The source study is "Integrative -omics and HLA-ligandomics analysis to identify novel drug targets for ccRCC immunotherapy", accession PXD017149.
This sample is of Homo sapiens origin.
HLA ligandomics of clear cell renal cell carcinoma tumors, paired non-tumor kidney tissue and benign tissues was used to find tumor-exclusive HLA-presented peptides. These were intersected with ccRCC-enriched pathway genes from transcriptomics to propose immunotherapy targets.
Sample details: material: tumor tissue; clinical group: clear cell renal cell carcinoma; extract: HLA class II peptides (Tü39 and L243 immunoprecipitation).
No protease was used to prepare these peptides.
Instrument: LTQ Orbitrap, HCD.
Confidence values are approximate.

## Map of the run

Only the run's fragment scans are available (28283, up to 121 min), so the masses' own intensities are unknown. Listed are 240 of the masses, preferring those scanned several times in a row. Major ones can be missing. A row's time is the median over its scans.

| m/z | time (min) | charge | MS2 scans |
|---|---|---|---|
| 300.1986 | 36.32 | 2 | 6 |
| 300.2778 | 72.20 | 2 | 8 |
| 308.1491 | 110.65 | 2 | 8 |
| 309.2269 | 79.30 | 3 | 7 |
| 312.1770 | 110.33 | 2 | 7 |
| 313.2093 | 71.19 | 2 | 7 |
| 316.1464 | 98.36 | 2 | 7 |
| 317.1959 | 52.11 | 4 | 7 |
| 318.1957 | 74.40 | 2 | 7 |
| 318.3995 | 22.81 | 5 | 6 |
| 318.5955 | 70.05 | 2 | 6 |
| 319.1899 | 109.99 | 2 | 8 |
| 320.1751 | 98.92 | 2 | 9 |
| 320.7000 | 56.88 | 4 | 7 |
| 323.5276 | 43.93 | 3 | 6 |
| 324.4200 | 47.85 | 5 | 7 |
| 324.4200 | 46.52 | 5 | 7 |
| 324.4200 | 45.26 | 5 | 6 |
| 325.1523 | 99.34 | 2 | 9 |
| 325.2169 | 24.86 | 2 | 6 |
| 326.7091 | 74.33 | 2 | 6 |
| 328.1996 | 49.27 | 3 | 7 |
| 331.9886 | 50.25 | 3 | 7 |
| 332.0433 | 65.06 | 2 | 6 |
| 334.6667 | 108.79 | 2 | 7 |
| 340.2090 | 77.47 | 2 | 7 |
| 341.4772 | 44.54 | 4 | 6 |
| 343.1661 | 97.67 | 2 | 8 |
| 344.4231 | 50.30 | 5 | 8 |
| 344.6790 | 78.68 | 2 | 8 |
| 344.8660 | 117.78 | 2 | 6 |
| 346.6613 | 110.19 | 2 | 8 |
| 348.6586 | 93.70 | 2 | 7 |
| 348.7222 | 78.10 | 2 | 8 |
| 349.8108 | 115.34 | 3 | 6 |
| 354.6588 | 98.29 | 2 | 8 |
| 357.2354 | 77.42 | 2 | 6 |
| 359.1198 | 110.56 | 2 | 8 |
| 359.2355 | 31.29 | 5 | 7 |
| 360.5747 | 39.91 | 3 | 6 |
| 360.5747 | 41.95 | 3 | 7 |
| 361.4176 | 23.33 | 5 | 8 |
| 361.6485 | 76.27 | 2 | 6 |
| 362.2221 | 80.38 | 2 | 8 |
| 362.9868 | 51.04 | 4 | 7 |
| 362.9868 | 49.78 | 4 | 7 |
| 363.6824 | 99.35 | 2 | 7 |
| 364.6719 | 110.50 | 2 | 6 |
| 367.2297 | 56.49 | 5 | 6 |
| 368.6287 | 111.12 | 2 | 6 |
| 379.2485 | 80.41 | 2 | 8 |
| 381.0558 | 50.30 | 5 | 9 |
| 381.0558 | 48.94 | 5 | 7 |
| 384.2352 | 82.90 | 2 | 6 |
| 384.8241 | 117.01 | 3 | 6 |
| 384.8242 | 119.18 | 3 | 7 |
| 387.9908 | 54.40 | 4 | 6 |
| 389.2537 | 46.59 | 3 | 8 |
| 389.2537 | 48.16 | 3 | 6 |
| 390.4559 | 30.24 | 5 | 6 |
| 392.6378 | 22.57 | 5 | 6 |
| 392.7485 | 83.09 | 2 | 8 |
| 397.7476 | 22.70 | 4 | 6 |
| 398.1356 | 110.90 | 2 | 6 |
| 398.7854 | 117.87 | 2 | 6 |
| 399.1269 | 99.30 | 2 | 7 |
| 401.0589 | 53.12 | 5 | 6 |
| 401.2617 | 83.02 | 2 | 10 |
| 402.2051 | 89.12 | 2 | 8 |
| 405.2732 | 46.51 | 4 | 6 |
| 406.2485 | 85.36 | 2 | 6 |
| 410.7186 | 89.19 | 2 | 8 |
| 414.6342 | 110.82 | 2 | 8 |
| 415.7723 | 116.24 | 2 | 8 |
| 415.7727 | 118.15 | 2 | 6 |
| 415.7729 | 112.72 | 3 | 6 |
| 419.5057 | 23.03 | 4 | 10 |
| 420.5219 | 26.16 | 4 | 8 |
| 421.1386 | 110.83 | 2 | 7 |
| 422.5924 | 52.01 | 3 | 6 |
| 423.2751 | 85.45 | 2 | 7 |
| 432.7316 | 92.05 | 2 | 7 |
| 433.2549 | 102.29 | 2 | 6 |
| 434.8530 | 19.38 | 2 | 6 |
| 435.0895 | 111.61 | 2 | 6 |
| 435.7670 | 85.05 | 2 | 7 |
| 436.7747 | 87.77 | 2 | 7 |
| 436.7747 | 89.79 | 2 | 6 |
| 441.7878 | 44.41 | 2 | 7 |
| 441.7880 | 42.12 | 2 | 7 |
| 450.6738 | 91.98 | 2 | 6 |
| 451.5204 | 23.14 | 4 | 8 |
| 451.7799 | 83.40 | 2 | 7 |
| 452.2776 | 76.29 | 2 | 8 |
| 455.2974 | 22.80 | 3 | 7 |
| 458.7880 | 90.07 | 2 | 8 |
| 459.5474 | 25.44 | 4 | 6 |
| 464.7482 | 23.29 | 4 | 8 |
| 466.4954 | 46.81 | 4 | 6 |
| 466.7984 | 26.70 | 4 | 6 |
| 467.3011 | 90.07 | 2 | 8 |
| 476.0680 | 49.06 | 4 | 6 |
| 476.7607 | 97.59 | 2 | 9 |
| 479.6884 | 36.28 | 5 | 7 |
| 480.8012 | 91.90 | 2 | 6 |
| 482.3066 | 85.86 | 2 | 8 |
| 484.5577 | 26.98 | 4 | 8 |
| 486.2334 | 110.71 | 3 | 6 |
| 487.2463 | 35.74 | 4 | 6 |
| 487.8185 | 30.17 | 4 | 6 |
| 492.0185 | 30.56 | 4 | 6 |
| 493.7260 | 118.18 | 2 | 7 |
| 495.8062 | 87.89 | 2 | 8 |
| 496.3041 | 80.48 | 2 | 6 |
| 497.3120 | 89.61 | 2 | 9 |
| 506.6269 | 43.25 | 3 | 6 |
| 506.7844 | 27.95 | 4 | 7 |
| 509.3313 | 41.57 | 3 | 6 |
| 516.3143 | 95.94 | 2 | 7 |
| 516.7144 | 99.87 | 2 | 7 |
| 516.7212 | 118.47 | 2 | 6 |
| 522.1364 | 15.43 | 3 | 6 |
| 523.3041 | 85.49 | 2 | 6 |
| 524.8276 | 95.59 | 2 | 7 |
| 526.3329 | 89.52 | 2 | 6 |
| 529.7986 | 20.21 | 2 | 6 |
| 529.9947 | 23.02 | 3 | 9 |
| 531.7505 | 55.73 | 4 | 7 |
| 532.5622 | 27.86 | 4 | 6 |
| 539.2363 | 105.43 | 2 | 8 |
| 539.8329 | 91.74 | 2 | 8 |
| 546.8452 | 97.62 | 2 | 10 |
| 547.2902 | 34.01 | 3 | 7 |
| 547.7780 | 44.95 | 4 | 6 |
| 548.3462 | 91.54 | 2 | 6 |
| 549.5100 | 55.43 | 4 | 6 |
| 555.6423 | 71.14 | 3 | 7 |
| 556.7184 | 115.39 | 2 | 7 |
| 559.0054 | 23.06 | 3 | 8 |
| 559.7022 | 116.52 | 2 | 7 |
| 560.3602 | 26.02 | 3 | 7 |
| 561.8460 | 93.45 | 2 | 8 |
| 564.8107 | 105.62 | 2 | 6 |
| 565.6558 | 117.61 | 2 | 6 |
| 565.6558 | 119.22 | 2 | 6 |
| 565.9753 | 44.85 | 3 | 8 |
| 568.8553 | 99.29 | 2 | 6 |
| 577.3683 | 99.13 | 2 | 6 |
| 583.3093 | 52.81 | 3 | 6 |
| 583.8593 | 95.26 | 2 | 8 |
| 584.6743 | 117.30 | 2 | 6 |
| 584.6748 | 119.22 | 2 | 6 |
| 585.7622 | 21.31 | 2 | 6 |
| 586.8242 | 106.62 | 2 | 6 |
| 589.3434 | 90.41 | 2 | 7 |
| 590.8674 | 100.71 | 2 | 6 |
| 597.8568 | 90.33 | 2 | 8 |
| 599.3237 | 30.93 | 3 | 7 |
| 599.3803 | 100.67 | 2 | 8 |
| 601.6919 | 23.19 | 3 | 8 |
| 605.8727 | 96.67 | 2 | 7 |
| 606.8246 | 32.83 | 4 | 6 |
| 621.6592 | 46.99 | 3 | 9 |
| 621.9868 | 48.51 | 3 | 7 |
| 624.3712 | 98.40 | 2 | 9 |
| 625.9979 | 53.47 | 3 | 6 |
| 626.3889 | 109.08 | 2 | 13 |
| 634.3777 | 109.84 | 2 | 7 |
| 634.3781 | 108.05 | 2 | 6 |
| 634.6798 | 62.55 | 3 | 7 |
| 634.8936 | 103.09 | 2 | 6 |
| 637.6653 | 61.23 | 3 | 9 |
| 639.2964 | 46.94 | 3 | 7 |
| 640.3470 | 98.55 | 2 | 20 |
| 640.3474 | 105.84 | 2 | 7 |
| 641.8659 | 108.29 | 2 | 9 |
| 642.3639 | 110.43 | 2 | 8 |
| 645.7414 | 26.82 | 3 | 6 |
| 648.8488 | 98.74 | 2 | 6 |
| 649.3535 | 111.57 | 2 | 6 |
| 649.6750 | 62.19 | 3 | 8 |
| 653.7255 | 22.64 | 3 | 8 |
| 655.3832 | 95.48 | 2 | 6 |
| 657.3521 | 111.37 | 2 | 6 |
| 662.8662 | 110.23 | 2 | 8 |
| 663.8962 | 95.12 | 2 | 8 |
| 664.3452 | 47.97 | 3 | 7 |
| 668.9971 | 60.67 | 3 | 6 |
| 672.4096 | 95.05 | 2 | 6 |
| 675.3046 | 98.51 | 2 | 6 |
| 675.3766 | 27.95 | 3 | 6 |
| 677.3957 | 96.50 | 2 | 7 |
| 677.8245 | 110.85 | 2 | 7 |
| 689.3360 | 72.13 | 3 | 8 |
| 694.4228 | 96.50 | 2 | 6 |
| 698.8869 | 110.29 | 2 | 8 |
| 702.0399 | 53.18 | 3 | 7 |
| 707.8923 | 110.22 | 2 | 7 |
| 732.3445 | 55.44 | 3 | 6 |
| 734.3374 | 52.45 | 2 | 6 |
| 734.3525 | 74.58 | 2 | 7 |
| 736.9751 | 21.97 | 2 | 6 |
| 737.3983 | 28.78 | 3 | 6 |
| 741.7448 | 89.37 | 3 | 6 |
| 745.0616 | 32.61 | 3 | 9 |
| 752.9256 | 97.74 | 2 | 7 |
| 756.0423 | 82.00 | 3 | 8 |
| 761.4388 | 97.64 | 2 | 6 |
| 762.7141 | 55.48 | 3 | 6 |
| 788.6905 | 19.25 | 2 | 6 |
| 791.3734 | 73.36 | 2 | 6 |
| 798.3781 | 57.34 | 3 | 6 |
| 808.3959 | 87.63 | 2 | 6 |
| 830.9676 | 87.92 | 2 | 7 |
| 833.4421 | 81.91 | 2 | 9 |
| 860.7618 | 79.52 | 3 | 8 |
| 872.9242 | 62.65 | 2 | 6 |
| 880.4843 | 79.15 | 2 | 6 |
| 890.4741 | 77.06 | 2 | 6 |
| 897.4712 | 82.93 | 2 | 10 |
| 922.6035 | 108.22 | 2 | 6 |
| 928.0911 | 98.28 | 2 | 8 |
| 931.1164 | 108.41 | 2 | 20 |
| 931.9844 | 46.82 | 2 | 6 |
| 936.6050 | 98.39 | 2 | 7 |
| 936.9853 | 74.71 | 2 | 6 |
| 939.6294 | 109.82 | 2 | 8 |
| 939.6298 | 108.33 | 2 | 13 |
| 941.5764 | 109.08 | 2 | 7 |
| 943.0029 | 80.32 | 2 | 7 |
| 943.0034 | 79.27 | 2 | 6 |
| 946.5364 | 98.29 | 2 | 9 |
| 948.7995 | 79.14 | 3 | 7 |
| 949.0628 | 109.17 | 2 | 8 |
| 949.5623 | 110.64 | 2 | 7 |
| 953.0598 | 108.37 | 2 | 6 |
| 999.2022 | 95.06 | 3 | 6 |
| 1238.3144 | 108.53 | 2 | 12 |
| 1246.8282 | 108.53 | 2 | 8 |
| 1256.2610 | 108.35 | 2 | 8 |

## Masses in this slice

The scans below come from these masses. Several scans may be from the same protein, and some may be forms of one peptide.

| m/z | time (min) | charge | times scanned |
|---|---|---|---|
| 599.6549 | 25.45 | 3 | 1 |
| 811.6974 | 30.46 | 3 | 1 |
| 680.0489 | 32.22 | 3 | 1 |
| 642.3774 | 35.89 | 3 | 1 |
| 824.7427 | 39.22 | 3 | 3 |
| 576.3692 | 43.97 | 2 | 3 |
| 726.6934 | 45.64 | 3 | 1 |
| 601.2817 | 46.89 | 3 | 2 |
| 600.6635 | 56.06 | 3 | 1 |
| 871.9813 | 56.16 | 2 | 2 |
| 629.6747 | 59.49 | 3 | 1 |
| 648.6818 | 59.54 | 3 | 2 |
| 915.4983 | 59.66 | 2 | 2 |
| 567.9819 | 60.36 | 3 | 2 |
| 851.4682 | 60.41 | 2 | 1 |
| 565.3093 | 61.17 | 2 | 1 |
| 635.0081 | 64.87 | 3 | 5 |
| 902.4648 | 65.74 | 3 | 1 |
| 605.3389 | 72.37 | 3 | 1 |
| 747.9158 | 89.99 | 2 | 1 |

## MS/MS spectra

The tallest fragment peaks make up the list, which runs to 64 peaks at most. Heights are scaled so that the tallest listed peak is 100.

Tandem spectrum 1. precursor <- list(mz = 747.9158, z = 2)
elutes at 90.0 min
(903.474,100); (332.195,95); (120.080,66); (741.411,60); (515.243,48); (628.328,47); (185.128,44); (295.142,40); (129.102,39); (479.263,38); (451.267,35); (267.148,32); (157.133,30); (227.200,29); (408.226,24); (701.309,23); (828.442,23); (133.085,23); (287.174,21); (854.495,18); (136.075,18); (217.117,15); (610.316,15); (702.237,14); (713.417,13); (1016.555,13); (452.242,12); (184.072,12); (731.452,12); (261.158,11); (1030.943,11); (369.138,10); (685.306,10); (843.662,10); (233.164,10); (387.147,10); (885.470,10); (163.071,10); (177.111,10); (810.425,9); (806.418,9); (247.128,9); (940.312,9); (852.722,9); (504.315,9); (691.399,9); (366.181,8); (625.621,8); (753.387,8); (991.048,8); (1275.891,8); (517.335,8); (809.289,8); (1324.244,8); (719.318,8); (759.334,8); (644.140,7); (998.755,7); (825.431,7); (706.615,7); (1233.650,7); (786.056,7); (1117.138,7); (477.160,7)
Call: AIFFLPDSSKLLSG
Estimated probability: 99%
Also possible: none in contention
Fragment assignments: imm F at 120.080 | a2 at 157.133 | y2 at 163.071 | b2 at 185.128 | b3 at 332.195 | PDSS internal at 387.147 | IFF internal at 408.226 | a4 at 451.267 | y9++ at 452.242 | b4 at 479.263 | PDSSK internal at 515.243 | y5 at 517.335 | PDSSKL internal at 628.328 | y7 at 691.399 | y8 at 806.418 | y9-H2O at 885.470 | y9 at 903.474 | y10 at 1016.555

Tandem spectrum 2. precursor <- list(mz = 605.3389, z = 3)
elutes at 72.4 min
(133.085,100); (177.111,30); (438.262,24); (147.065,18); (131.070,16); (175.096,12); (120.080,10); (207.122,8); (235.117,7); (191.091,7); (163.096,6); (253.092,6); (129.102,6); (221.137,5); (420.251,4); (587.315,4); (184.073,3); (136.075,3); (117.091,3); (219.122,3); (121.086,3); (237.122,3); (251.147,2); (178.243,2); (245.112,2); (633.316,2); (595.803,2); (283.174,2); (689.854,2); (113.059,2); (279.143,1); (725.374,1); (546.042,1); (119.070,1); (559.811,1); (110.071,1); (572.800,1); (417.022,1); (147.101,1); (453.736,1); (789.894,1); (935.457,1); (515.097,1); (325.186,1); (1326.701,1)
Call: no peptide assigned

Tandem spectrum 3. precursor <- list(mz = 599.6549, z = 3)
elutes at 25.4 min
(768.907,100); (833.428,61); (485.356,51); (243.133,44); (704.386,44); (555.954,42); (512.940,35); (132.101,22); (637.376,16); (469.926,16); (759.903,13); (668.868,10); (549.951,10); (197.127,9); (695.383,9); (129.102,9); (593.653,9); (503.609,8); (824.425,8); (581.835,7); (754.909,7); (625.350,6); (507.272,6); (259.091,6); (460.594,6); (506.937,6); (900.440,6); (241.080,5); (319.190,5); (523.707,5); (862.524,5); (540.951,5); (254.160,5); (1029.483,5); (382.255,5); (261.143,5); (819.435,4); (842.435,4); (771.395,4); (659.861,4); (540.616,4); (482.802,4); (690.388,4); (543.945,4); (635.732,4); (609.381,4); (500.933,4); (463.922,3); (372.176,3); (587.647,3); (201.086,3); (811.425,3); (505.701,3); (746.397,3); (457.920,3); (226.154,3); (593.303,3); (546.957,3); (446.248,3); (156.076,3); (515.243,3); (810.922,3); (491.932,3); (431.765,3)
Call: PRKPSAPKKGDSSAEEL
Estimated probability: 99%
Also possible: none in contention
Fragment assignments: y1 at 132.101 | AE internal at 201.086 | KP internal at 226.154 | EE-H2O internal at 241.080 | y2-H2O at 243.133 | b2 at 254.160 | EE internal at 259.091 | y2 at 261.143 | b6++ at 319.190 | y3-H2O at 372.176 | b3 at 382.255 | b8++ at 431.765 | b11++ at 581.835 | precursor-H2O+++ at 593.653 | a6 at 609.381 | b12++ at 625.350 | b6 at 637.376 | b13-H2O++ at 659.861 | b13++ at 668.868 | b14-H2O++ at 695.383 | b14++ at 704.386 | b15-H2O++ at 759.903 | b15++ at 768.907 | b16-H2O++ at 824.425 | b16++ at 833.428 | b8 at 862.524

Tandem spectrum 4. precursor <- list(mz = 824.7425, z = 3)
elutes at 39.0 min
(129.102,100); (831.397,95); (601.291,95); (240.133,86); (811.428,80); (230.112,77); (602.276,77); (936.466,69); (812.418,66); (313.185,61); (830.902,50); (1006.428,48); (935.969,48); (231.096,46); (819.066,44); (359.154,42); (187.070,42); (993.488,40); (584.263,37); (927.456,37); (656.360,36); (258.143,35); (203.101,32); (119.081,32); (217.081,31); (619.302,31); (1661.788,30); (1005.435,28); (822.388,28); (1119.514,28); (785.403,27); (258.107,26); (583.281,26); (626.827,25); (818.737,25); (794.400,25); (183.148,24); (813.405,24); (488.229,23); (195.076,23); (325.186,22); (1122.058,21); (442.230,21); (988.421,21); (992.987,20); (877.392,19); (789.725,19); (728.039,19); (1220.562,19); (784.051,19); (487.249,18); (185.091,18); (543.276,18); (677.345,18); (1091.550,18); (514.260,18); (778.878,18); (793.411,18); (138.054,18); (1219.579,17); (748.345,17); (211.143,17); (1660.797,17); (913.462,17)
Call: QETKDLSM(+15.99)STRSLKFGRQTGGE
Estimated probability: 90%
Also possible: none in contention
Fragment assignments: y2-H2O at 187.070 | a2 at 230.112 | b2 at 258.107 | b3 at 359.154 | b4 at 487.249 | b5-H2O at 584.263 | b5 at 602.276 | precursor-H2O+++ at 818.737 | precursor-NH3+++ at 819.066 | b16++ at 913.462 | y17-NH3++ at 927.456 | y17++ at 935.969 | y17++ M+1 at 936.466 | y18++ at 993.488

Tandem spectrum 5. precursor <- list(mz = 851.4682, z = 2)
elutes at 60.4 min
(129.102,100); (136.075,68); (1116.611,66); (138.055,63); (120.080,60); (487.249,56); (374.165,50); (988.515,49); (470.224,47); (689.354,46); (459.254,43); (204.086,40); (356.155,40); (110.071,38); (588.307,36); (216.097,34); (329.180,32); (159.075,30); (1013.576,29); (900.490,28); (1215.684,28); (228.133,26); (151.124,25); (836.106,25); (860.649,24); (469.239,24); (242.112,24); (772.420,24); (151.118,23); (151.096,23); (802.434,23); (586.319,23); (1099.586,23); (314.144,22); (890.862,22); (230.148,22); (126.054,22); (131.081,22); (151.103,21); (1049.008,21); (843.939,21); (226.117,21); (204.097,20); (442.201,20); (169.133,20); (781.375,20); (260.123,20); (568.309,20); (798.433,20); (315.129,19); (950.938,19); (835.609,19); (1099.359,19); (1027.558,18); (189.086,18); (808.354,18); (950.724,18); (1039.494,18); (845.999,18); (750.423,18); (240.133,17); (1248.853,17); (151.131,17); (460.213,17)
Call: SATNIVKWITKQQNA
Estimated probability: 99%
Also possible: none in contention
Fragment assignments: a2 at 131.081 | b2 at 159.075 | y2 at 204.097 | TN internal at 216.097 | NI internal at 228.133 | TK internal at 230.148 | b3-H2O at 242.112 | b3 at 260.123 | y3-H2O at 314.144 | y3-NH3 at 315.129 | TNI internal at 329.180 | b4-H2O at 356.155 | b4 at 374.165 | y4-H2O at 442.201 | a5 at 459.254 | y4 at 460.213 | b5-H2O at 469.239 | b5-NH3 at 470.224 | b5 at 487.249 | b6-H2O at 568.309 | b6 at 586.319 | y5 at 588.307 | y6 at 689.354 | b14-NH3++ at 798.433 | y7 at 802.434 | b8 at 900.490 | y8 at 988.515 | b9 at 1013.576 | y9-NH3 at 1099.586 | y9 at 1116.611 | y10 at 1215.684

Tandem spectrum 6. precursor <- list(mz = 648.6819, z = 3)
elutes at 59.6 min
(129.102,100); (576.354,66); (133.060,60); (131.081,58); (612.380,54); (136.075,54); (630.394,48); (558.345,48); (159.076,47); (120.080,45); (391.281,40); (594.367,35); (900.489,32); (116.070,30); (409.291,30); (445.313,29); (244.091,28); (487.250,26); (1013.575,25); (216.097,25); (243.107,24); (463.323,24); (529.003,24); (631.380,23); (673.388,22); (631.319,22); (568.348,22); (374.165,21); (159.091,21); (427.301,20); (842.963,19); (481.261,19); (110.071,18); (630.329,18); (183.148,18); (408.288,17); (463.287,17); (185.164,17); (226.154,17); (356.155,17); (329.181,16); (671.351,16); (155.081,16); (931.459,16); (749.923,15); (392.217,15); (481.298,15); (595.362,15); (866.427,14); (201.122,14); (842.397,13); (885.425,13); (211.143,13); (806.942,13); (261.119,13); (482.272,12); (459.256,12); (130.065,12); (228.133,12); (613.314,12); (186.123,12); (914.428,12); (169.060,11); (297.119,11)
Relative to scan 5, this peptide measures about 242.10 Da heavier. Recurring here: that scan's b2, b4, b5, b8 and b9. Shifted by that mass: that scan's y6 to 931.459 (y9 here).
Call: SATNIVKWITKQQNAQGG
Estimated probability: 99%
Also possible: none in contention
Fragment assignments: a2 at 131.081 | y2 at 133.060 | b2 at 159.076 | imm W at 159.091 | y3-H2O at 243.107 | y3-NH3 at 244.091 | y3 at 261.119 | TNI internal at 329.181 | b4-H2O at 356.155 | b4 at 374.165 | a5 at 459.256 | b5 at 487.250 | y12-NH3++ at 671.351 | b13++ at 749.923 | b14++ at 806.942 | y15++ at 842.963 | b8 at 900.489 | y9-NH3 at 914.428 | y9 at 931.459 | b9 at 1013.575

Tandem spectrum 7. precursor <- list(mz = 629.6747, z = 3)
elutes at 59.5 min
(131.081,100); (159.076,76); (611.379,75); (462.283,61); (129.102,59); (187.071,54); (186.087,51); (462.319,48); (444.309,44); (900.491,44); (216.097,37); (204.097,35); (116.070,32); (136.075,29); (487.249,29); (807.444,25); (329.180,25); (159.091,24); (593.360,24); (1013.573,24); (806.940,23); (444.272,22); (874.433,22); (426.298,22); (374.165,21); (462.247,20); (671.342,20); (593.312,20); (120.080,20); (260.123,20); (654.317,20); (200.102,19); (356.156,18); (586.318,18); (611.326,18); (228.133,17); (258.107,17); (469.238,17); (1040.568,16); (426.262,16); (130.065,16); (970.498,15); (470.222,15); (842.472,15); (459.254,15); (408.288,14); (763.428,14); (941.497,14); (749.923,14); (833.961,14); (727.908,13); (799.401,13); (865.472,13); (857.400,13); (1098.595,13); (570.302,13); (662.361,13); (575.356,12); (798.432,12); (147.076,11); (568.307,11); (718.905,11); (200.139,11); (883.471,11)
Relative to scan 6, this peptide measures about 57.02 Da lighter. Shared peaks include that scan's b2, b4, b5, b8, b9, b13++ and b14++. Shifted by that mass: that scan's y3 to 204.097 (y2 here), y9 to 874.433 (y8 here).
Call: SATNIVKWITKQQNAQG
Estimated probability: 99%
Also possible: none in contention
Fragment assignments: a2 at 131.081 | b2 at 159.076 | imm W at 159.091 | y2-H2O at 186.087 | y2-NH3 at 187.071 | AQ internal at 200.102 | NI-CO internal at 200.139 | y2 at 204.097 | TN internal at 216.097 | NI internal at 228.133 | y3-NH3 at 258.107 | b3 at 260.123 | TNI internal at 329.180 | b4-H2O at 356.156 | b4 at 374.165 | a5 at 459.254 | b5-H2O at 469.238 | b5-NH3 at 470.222 | b5 at 487.249 | b6-H2O at 568.307 | b6 at 586.318 | b13++ at 749.923 | b14-NH3++ at 798.432 | b14++ at 806.940 | b14++ M+1 at 807.444 | y8-NH3 at 857.400 | y8 at 874.433 | b8-NH3 at 883.471 | b8 at 900.491 | y9-NH3 at 970.498 | b9 at 1013.573

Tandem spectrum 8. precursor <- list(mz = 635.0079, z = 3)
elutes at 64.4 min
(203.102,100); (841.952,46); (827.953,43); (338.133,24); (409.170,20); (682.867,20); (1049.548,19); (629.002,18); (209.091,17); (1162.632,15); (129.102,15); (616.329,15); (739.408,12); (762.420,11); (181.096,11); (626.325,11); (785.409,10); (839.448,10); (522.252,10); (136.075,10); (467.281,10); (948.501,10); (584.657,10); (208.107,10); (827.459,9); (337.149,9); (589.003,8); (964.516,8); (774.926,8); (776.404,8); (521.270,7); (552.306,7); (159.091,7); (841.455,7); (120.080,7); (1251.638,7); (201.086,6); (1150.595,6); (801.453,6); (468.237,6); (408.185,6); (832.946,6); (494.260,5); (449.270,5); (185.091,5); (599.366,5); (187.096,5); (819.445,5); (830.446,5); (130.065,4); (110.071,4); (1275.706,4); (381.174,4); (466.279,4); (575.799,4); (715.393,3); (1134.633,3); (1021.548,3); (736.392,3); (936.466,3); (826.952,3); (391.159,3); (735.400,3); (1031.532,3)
Call: AVTTPEHATLETILRHN
Estimated probability: 60%
Also possible: none in contention
Fragment assignments: imm H at 110.071 | b11++ at 575.799 | b12++ at 626.325 | b13++ at 682.867 | b14++ at 739.408 | b10 at 1021.548 | b11 at 1150.595 | b12 at 1251.638

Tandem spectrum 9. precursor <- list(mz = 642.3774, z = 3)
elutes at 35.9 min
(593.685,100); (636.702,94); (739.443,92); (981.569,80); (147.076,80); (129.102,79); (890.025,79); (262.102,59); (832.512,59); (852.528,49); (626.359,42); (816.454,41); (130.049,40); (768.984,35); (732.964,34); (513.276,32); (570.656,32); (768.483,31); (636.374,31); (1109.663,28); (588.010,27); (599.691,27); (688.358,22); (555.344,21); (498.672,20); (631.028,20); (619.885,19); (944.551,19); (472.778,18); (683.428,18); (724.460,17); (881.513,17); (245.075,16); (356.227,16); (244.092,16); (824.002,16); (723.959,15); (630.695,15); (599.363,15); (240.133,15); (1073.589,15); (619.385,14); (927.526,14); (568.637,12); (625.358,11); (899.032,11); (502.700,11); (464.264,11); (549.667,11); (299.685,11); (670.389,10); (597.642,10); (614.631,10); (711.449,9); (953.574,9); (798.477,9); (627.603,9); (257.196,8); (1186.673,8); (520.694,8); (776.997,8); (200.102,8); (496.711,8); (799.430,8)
Call: IQRDILLEKKKVAQDQ
Estimated probability: 99%
Also possible: none in contention
Fragment assignments: y1-NH3 at 130.049 | y1 at 147.076 | AQ internal at 200.102 | y2-H2O at 244.092 | y2-NH3 at 245.075 | KK internal at 257.196 | y2 at 262.102 | y8-NH3++ at 464.264 | y8++ at 472.778 | b4 at 513.276 | b10++ at 619.385 | b10++ M+1 at 619.885 | b5 at 626.359 | precursor-H2O+++ at 636.374 | precursor-NH3+++ at 636.702 | b11++ at 683.428 | y6 at 688.358 | a6 at 711.449 | b12-H2O++ at 723.959 | b12-H2O++ M+1 at 724.460 | b12++ at 732.964 | b6 at 739.443 | b13++ at 768.483 | b13++ M+1 at 768.984 | y7-NH3 at 799.430 | y7 at 816.454 | b14-NH3++ at 824.002 | b14++ at 832.512 | b7 at 852.528 | b15-NH3++ at 881.513 | b15++ at 890.025 | y8-NH3 at 927.526 | y8 at 944.551 | a8 at 953.574 | b8 at 981.569 | y9 at 1073.589 | b9 at 1109.663 | y10 at 1186.673

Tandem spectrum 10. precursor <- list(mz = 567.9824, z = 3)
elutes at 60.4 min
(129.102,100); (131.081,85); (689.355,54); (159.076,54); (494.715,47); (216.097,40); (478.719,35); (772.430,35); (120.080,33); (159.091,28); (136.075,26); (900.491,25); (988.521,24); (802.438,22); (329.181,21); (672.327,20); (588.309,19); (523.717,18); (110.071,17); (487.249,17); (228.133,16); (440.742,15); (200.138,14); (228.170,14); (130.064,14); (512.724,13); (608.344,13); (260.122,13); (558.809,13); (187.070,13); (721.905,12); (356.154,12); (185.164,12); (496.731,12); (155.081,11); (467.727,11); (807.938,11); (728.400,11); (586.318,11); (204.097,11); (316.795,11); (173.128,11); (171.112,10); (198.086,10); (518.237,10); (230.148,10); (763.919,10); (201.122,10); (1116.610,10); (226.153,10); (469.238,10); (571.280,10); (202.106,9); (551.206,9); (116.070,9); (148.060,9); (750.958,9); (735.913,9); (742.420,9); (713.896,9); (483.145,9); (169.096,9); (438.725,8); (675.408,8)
The same neutral mass as scan 5, at another charge and at about the same time. The peaks in common include that scan's b6, b8, y2, y5, y6, y7, y8 and y9.
Call: SATNIVKWITKQQNA
Estimated probability: 99%
Also possible: none in contention
Fragment assignments: a2 at 131.081 | b2 at 159.076 | imm W at 159.091 | y2-NH3 at 187.070 | TN-H2O internal at 198.086 | NI-CO internal at 200.138 | y2 at 204.097 | TN internal at 216.097 | NI internal at 228.133 | VK internal at 228.170 | TK internal at 230.148 | b3 at 260.122 | TNI internal at 329.181 | b4-H2O at 356.154 | b5-H2O at 469.238 | b5 at 487.249 | y9++ at 558.809 | y5-NH3 at 571.280 | b6 at 586.318 | y5 at 588.309 | y10++ at 608.344 | y6-NH3 at 672.327 | y6 at 689.355 | y12++ at 721.905 | y13-NH3++ at 763.919 | y13++ at 772.430 | y7 at 802.438 | b8 at 900.491 | y8 at 988.521 | y9 at 1116.610

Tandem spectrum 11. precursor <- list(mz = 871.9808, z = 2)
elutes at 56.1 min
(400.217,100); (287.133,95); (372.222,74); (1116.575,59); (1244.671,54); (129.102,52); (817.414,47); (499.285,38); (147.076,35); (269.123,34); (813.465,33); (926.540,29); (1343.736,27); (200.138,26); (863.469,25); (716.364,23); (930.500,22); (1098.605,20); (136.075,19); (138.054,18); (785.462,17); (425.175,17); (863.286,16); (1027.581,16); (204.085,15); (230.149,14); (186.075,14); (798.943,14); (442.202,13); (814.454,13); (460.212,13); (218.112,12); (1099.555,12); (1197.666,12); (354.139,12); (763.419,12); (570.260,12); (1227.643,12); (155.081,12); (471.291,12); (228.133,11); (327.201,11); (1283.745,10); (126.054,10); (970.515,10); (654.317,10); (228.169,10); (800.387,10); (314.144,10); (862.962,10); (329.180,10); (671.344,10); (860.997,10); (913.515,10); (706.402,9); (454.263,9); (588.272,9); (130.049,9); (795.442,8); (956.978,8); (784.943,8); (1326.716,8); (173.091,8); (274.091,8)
Call: ATNIVKWITKQQNAQ
Estimated probability: 99%
Also possible: none in contention
Fragment assignments: y1-NH3 at 130.049 | y1 at 147.076 | b2-H2O at 155.081 | b2 at 173.091 | NI-CO internal at 200.138 | y2 at 218.112 | NI internal at 228.133 | VK internal at 228.169 | TK internal at 230.149 | b3-H2O at 269.123 | b3 at 287.133 | y3-H2O at 314.144 | NIV internal at 327.201 | TNI internal at 329.180 | a4 at 372.222 | b4 at 400.217 | y4-H2O at 442.202 | y4 at 460.212 | a5 at 471.291 | b5 at 499.285 | y5 at 588.272 | b12++ at 706.402 | y6 at 716.364 | b13++ at 763.419 | a7 at 785.462 | b7-H2O at 795.442 | b14++ at 798.943 | y7-NH3 at 800.387 | b7 at 813.465 | y7 at 817.414 | precursor-H2O++ at 862.962 | precursor-NH3++ at 863.469 | b8 at 926.540 | y8 at 930.500 | b9 at 1027.581 | y9-NH3 at 1099.555 | y9 at 1116.575 | y10-NH3 at 1227.643 | y10 at 1244.671 | b11 at 1283.745 | y11-NH3 at 1326.716 | y11 at 1343.736

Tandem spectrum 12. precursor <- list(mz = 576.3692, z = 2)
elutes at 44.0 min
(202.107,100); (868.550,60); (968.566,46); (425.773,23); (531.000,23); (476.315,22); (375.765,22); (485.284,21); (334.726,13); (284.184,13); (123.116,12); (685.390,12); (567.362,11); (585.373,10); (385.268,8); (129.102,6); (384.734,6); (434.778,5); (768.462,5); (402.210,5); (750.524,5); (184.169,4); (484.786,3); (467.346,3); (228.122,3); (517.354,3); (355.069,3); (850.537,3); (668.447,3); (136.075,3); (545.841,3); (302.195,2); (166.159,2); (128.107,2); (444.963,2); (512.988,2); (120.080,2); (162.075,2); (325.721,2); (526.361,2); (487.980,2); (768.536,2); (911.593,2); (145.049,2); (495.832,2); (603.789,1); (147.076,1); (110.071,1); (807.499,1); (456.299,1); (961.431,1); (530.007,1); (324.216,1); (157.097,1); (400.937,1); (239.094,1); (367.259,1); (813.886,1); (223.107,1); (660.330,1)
Call: unassigned

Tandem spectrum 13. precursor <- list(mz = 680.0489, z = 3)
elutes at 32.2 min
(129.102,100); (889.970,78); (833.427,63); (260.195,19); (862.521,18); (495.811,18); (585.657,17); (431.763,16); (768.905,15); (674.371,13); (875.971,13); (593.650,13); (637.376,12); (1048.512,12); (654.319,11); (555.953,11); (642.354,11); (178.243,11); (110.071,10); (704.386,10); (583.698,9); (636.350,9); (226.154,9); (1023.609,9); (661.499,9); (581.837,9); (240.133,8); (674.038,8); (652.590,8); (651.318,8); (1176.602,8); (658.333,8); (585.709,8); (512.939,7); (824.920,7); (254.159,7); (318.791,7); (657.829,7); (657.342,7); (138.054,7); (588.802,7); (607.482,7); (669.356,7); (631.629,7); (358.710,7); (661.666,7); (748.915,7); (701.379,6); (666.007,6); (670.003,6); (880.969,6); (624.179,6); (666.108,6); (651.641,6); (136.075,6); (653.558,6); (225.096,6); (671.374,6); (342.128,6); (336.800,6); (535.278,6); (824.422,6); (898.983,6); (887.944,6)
Against scan 3, the neutral mass is about 241.18 Da heavier. The peaks in common include that scan's b2, b6, b8, b8++, b11++, b14++, b15++ and b16++.
Call: PRKPSAPKKGDSSAEELKL
Estimated probability: 99%
Also possible: none in contention
Fragment assignments: KP internal at 226.154 | b2 at 254.159 | y2 at 260.195 | b7-H2O++ at 358.710 | b8++ at 431.763 | b9++ at 495.811 | b11++ at 581.837 | y11++ at 588.802 | b6 at 637.376 | precursor-H2O+++ at 674.038 | precursor-NH3+++ at 674.371 | y13++ at 701.379 | b14++ at 704.386 | b15++ at 768.905 | b16-H2O++ at 824.422 | b16-NH3++ at 824.920 | b16++ at 833.427 | b8 at 862.521 | b17-H2O++ at 880.969 | b17++ at 889.970 | y10 at 1048.512 | y11 at 1176.602

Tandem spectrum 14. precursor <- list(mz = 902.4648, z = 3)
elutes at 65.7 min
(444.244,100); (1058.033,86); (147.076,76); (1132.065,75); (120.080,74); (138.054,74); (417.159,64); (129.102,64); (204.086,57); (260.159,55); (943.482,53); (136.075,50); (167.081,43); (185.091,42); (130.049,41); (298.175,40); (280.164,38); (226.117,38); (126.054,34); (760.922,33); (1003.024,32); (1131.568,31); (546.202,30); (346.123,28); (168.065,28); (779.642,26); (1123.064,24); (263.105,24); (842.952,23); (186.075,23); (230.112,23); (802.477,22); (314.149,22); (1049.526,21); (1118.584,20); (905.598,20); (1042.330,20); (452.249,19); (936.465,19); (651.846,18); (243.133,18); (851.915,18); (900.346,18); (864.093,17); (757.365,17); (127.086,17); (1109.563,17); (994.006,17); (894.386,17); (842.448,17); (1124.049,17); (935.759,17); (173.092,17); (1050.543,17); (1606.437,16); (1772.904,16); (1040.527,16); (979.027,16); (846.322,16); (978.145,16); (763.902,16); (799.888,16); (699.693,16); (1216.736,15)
Call: LTTTRKTPQGPPEIYSDTQFPSLQ
Estimated probability: 90%
Also possible: none in contention
Fragment assignments: imm F at 120.080 | y1-NH3 at 130.049 | imm Y at 136.075 | y1 at 147.076 | y2-NH3 at 243.133 | y2 at 260.159 | b3-H2O at 298.175 | y4 at 444.244 | b14++ at 760.922 | b7 at 802.477 | b15++ at 842.448 | b15++ M+1 at 842.952 | b17++ at 943.482 | b18++ at 994.006 | b19-NH3++ at 1049.526 | b19++ at 1058.033 | b20-NH3++ at 1123.064 | b20++ at 1131.568 | b20++ M+1 at 1132.065

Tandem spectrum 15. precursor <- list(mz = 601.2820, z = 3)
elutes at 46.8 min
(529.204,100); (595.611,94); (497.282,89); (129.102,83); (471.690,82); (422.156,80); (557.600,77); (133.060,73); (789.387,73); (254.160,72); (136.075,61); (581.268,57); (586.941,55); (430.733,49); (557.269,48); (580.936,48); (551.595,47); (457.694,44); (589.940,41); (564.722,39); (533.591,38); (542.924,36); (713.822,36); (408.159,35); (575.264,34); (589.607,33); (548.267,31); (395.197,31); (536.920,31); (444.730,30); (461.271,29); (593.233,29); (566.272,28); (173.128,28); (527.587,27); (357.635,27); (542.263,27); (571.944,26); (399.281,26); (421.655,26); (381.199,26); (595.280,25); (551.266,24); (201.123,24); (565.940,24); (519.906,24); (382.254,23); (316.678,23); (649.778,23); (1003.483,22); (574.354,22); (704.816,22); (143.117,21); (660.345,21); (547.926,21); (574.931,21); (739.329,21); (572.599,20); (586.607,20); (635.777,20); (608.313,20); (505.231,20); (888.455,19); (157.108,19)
Call: none found

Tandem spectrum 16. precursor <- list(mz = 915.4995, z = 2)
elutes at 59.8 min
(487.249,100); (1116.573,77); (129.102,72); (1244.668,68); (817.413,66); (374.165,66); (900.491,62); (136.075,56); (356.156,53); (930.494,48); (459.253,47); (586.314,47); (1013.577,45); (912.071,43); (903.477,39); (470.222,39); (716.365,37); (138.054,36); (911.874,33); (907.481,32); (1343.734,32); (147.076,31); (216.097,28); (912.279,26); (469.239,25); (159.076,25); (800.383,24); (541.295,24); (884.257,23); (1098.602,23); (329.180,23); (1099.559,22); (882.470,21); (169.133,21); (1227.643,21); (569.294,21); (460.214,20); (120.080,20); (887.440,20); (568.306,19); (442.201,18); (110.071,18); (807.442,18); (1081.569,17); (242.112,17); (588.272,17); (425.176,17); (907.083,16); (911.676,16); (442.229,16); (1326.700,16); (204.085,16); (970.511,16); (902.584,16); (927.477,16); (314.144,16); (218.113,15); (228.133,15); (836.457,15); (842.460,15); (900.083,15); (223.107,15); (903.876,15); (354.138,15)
Relative to scan 7, the neutral mass is about 57.02 Da lighter. Recurring here: that scan's b2, b4, b5, b6, b8 and b9. Shifted by that mass: scan 7's y2 to 147.076 (y1 here), y8 to 817.413 (y7 here).
Call: SATNIVKWITKQQNAQ
Estimated probability: 99%
Also possible: none in contention
Fragment assignments: y1 at 147.076 | b2 at 159.076 | TN internal at 216.097 | y2 at 218.113 | NI internal at 228.133 | b3-H2O at 242.112 | y3-H2O at 314.144 | TNI internal at 329.180 | b4-H2O at 356.156 | b4 at 374.165 | y4-H2O at 442.201 | a5 at 459.253 | y4 at 460.214 | b5-H2O at 469.239 | b5-NH3 at 470.222 | b5 at 487.249 | b6-H2O at 568.306 | b6-NH3 at 569.294 | b6 at 586.314 | y5 at 588.272 | y6 at 716.365 | y7-NH3 at 800.383 | y7 at 817.413 | y14++ at 836.457 | b15++ at 842.460 | b8-H2O at 882.470 | b8 at 900.491 | y8 at 930.494 | b9 at 1013.577 | y9 at 1116.573 | y10-NH3 at 1227.643 | y10 at 1244.668 | y11-NH3 at 1326.700 | y11 at 1343.734

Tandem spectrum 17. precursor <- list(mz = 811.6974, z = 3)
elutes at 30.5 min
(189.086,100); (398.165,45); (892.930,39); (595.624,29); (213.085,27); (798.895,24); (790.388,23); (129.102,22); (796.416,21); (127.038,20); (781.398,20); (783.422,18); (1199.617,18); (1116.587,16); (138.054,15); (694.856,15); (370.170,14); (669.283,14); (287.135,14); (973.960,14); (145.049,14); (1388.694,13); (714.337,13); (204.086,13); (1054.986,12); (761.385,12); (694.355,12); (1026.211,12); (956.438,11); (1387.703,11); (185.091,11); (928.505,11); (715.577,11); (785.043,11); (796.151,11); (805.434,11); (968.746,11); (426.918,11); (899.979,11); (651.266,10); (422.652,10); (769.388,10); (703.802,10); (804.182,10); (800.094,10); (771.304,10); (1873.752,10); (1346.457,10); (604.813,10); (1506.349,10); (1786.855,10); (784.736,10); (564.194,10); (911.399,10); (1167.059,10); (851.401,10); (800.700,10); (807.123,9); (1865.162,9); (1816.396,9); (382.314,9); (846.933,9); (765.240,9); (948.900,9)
Call: not identified

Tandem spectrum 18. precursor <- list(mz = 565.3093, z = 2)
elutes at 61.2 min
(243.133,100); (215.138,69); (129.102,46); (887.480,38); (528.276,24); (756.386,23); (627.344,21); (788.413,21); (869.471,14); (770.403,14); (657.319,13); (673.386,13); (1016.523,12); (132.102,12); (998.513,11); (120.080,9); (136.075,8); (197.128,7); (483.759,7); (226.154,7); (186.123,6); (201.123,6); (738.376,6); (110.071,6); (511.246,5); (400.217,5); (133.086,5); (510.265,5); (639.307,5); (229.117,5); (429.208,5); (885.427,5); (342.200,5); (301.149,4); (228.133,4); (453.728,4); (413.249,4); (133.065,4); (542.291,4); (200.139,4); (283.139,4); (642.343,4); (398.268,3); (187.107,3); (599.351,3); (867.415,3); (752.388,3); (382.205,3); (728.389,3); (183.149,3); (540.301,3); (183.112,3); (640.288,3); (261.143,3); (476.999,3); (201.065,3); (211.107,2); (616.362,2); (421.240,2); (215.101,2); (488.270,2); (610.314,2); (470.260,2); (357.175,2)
Call: IEVDGKQVEL
Estimated probability: 90%
Also possible: none in contention
Fragment assignments: y1 at 132.102 | GK internal at 186.123 | VD-CO internal at 187.107 | QV-CO internal at 200.139 | EV-CO internal at 201.123 | EV-H2O internal at 211.107 | VD internal at 215.101 | a2 at 215.138 | QV internal at 228.133 | EV internal at 229.117 | b2 at 243.133 | y2 at 261.143 | DGK internal at 301.149 | b3 at 342.200 | QVE internal at 357.175 | VDGK internal at 400.217 | GKQV internal at 413.249 | DGKQ internal at 429.208 | y4-H2O at 470.260 | y4 at 488.270 | y5 at 616.362 | b6 at 642.343 | y6 at 673.386 | b7-H2O at 752.388 | b7 at 770.403 | y7 at 788.413 | b8 at 869.471 | y8 at 887.480 | b9 at 998.513 | y9 at 1016.523

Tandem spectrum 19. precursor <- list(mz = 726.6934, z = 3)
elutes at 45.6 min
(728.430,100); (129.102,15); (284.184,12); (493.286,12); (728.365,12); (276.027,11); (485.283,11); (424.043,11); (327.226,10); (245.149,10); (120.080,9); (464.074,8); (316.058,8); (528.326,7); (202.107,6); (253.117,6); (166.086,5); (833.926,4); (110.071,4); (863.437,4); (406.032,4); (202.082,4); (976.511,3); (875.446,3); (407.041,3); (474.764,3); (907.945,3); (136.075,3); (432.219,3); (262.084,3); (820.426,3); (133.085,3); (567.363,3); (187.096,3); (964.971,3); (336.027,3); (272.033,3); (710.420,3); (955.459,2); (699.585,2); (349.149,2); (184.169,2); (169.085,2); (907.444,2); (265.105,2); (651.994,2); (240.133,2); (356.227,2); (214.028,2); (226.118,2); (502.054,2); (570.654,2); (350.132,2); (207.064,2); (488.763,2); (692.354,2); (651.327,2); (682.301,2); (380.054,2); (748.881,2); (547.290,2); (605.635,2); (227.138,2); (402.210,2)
Call: KQVHPDTGISSKAMSIMNSF
Estimated probability: 90%
Also possible: none in contention
Fragment assignments: imm H at 110.071 | b2-H2O++ at 120.080 | y1 at 166.086 | b2-NH3 at 240.133 | y2 at 253.117 | y3-H2O at 349.149 | y3-NH3 at 350.132 | b3 at 356.227 | b8++ at 432.219 | b9++ at 488.763 | b4 at 493.286 | b8 at 863.437 | b9 at 976.511

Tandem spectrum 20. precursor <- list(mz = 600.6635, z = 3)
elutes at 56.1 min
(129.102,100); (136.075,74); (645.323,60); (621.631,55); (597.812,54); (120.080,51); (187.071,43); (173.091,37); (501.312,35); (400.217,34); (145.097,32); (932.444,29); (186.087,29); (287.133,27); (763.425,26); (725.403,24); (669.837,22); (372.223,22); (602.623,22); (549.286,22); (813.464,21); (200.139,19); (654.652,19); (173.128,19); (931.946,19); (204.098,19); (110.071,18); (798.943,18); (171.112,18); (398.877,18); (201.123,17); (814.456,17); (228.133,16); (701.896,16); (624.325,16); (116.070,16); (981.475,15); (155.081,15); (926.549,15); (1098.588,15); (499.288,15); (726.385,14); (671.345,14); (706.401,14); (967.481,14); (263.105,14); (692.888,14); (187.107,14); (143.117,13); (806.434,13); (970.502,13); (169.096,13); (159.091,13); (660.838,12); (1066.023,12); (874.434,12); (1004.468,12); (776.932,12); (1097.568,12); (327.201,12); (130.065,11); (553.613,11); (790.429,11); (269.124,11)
Compared with scan 11, this peptide measures about 57.02 Da heavier. Shared peaks include that scan's b3, b4, b5, b7, b8, b12++, b13++ and b14++. Shifted by that mass: scan 11's y1 to 204.098 (y2 here), y7 to 874.434 (y8 here).
Call: ATNIVKWITKQQNAQG
Estimated probability: 99%
Also possible: none in contention
Fragment assignments: a2 at 145.097 | b2-H2O at 155.081 | imm W at 159.091 | b2 at 173.091 | y2-H2O at 186.087 | y2-NH3 at 187.071 | y2 at 204.098 | b3-H2O at 269.124 | b3 at 287.133 | NIV internal at 327.201 | a4 at 372.223 | b4 at 400.217 | b5 at 499.288 | b12++ at 706.401 | b13++ at 763.425 | b14-NH3++ at 790.429 | b14++ at 798.943 | b7 at 813.464 | y14++ at 814.456 | y8 at 874.434 | b8 at 926.549 | y9-NH3 at 970.502

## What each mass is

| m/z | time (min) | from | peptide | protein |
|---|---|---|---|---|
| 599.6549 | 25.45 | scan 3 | PRKPSAPKKGDSSAEEL | RPL13 |
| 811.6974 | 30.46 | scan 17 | unknown | - |
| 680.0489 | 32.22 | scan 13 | PRKPSAPKKGDSSAEELKL | RPL13 |
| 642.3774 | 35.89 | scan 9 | IQRDILLEKKKVAQDQ | MAN1A1 |
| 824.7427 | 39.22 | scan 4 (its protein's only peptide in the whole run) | QETKDLSM(+15.99)STRSLKFGRQTGGE | ZNF330 (rests on one peptide) |
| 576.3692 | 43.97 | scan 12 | unknown | - |
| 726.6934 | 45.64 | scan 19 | KQVHPDTGISSKAMSIMNSF | H2BC1 |
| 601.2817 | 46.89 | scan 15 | unknown | - |
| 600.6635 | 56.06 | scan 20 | ATNIVKWITKQQNAQG | A2M |
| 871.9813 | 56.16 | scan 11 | ATNIVKWITKQQNAQ | A2M |
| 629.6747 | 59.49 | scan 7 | SATNIVKWITKQQNAQG | A2M |
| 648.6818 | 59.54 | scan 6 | SATNIVKWITKQQNAQGG | A2M |
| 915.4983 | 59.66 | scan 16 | SATNIVKWITKQQNAQ | A2M |
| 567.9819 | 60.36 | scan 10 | SATNIVKWITKQQNA | A2M |
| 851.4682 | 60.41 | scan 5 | SATNIVKWITKQQNA | A2M |
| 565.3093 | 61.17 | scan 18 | IEVDGKQVEL | - |
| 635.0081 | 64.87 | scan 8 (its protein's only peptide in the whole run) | AVTTPEHATLETILRHN (uncertain) | ZBTB40, if the peptide is right (rests on one peptide) |
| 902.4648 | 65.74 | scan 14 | LTTTRKTPQGPPEIYSDTQFPSLQ | CDV3 |
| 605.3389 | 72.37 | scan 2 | unknown | - |
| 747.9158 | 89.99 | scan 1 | AIFFLPDSSKLLSG | MAN1A1 |

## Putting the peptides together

- Scans 1 and 9: 2 peptides of Mannosyl-oligosaccharide 1,2-alpha-mannosidase IA (MAN1A1, P33908). These scans cover residues 58-71 and 146-161 of its 653 residues.
- Scans 3 and 13: 2 peptides of Large ribosomal subunit protein eL13 (RPL13, P26373). These scans cover residues 128-146 of its 211 residues.
- Scans 5, 6, 7, 10, 11, 16 and 20: 6 peptides of Alpha-2-macroglobulin (A2M, P01023). These scans cover residues 1230-1247 of its 1474 residues.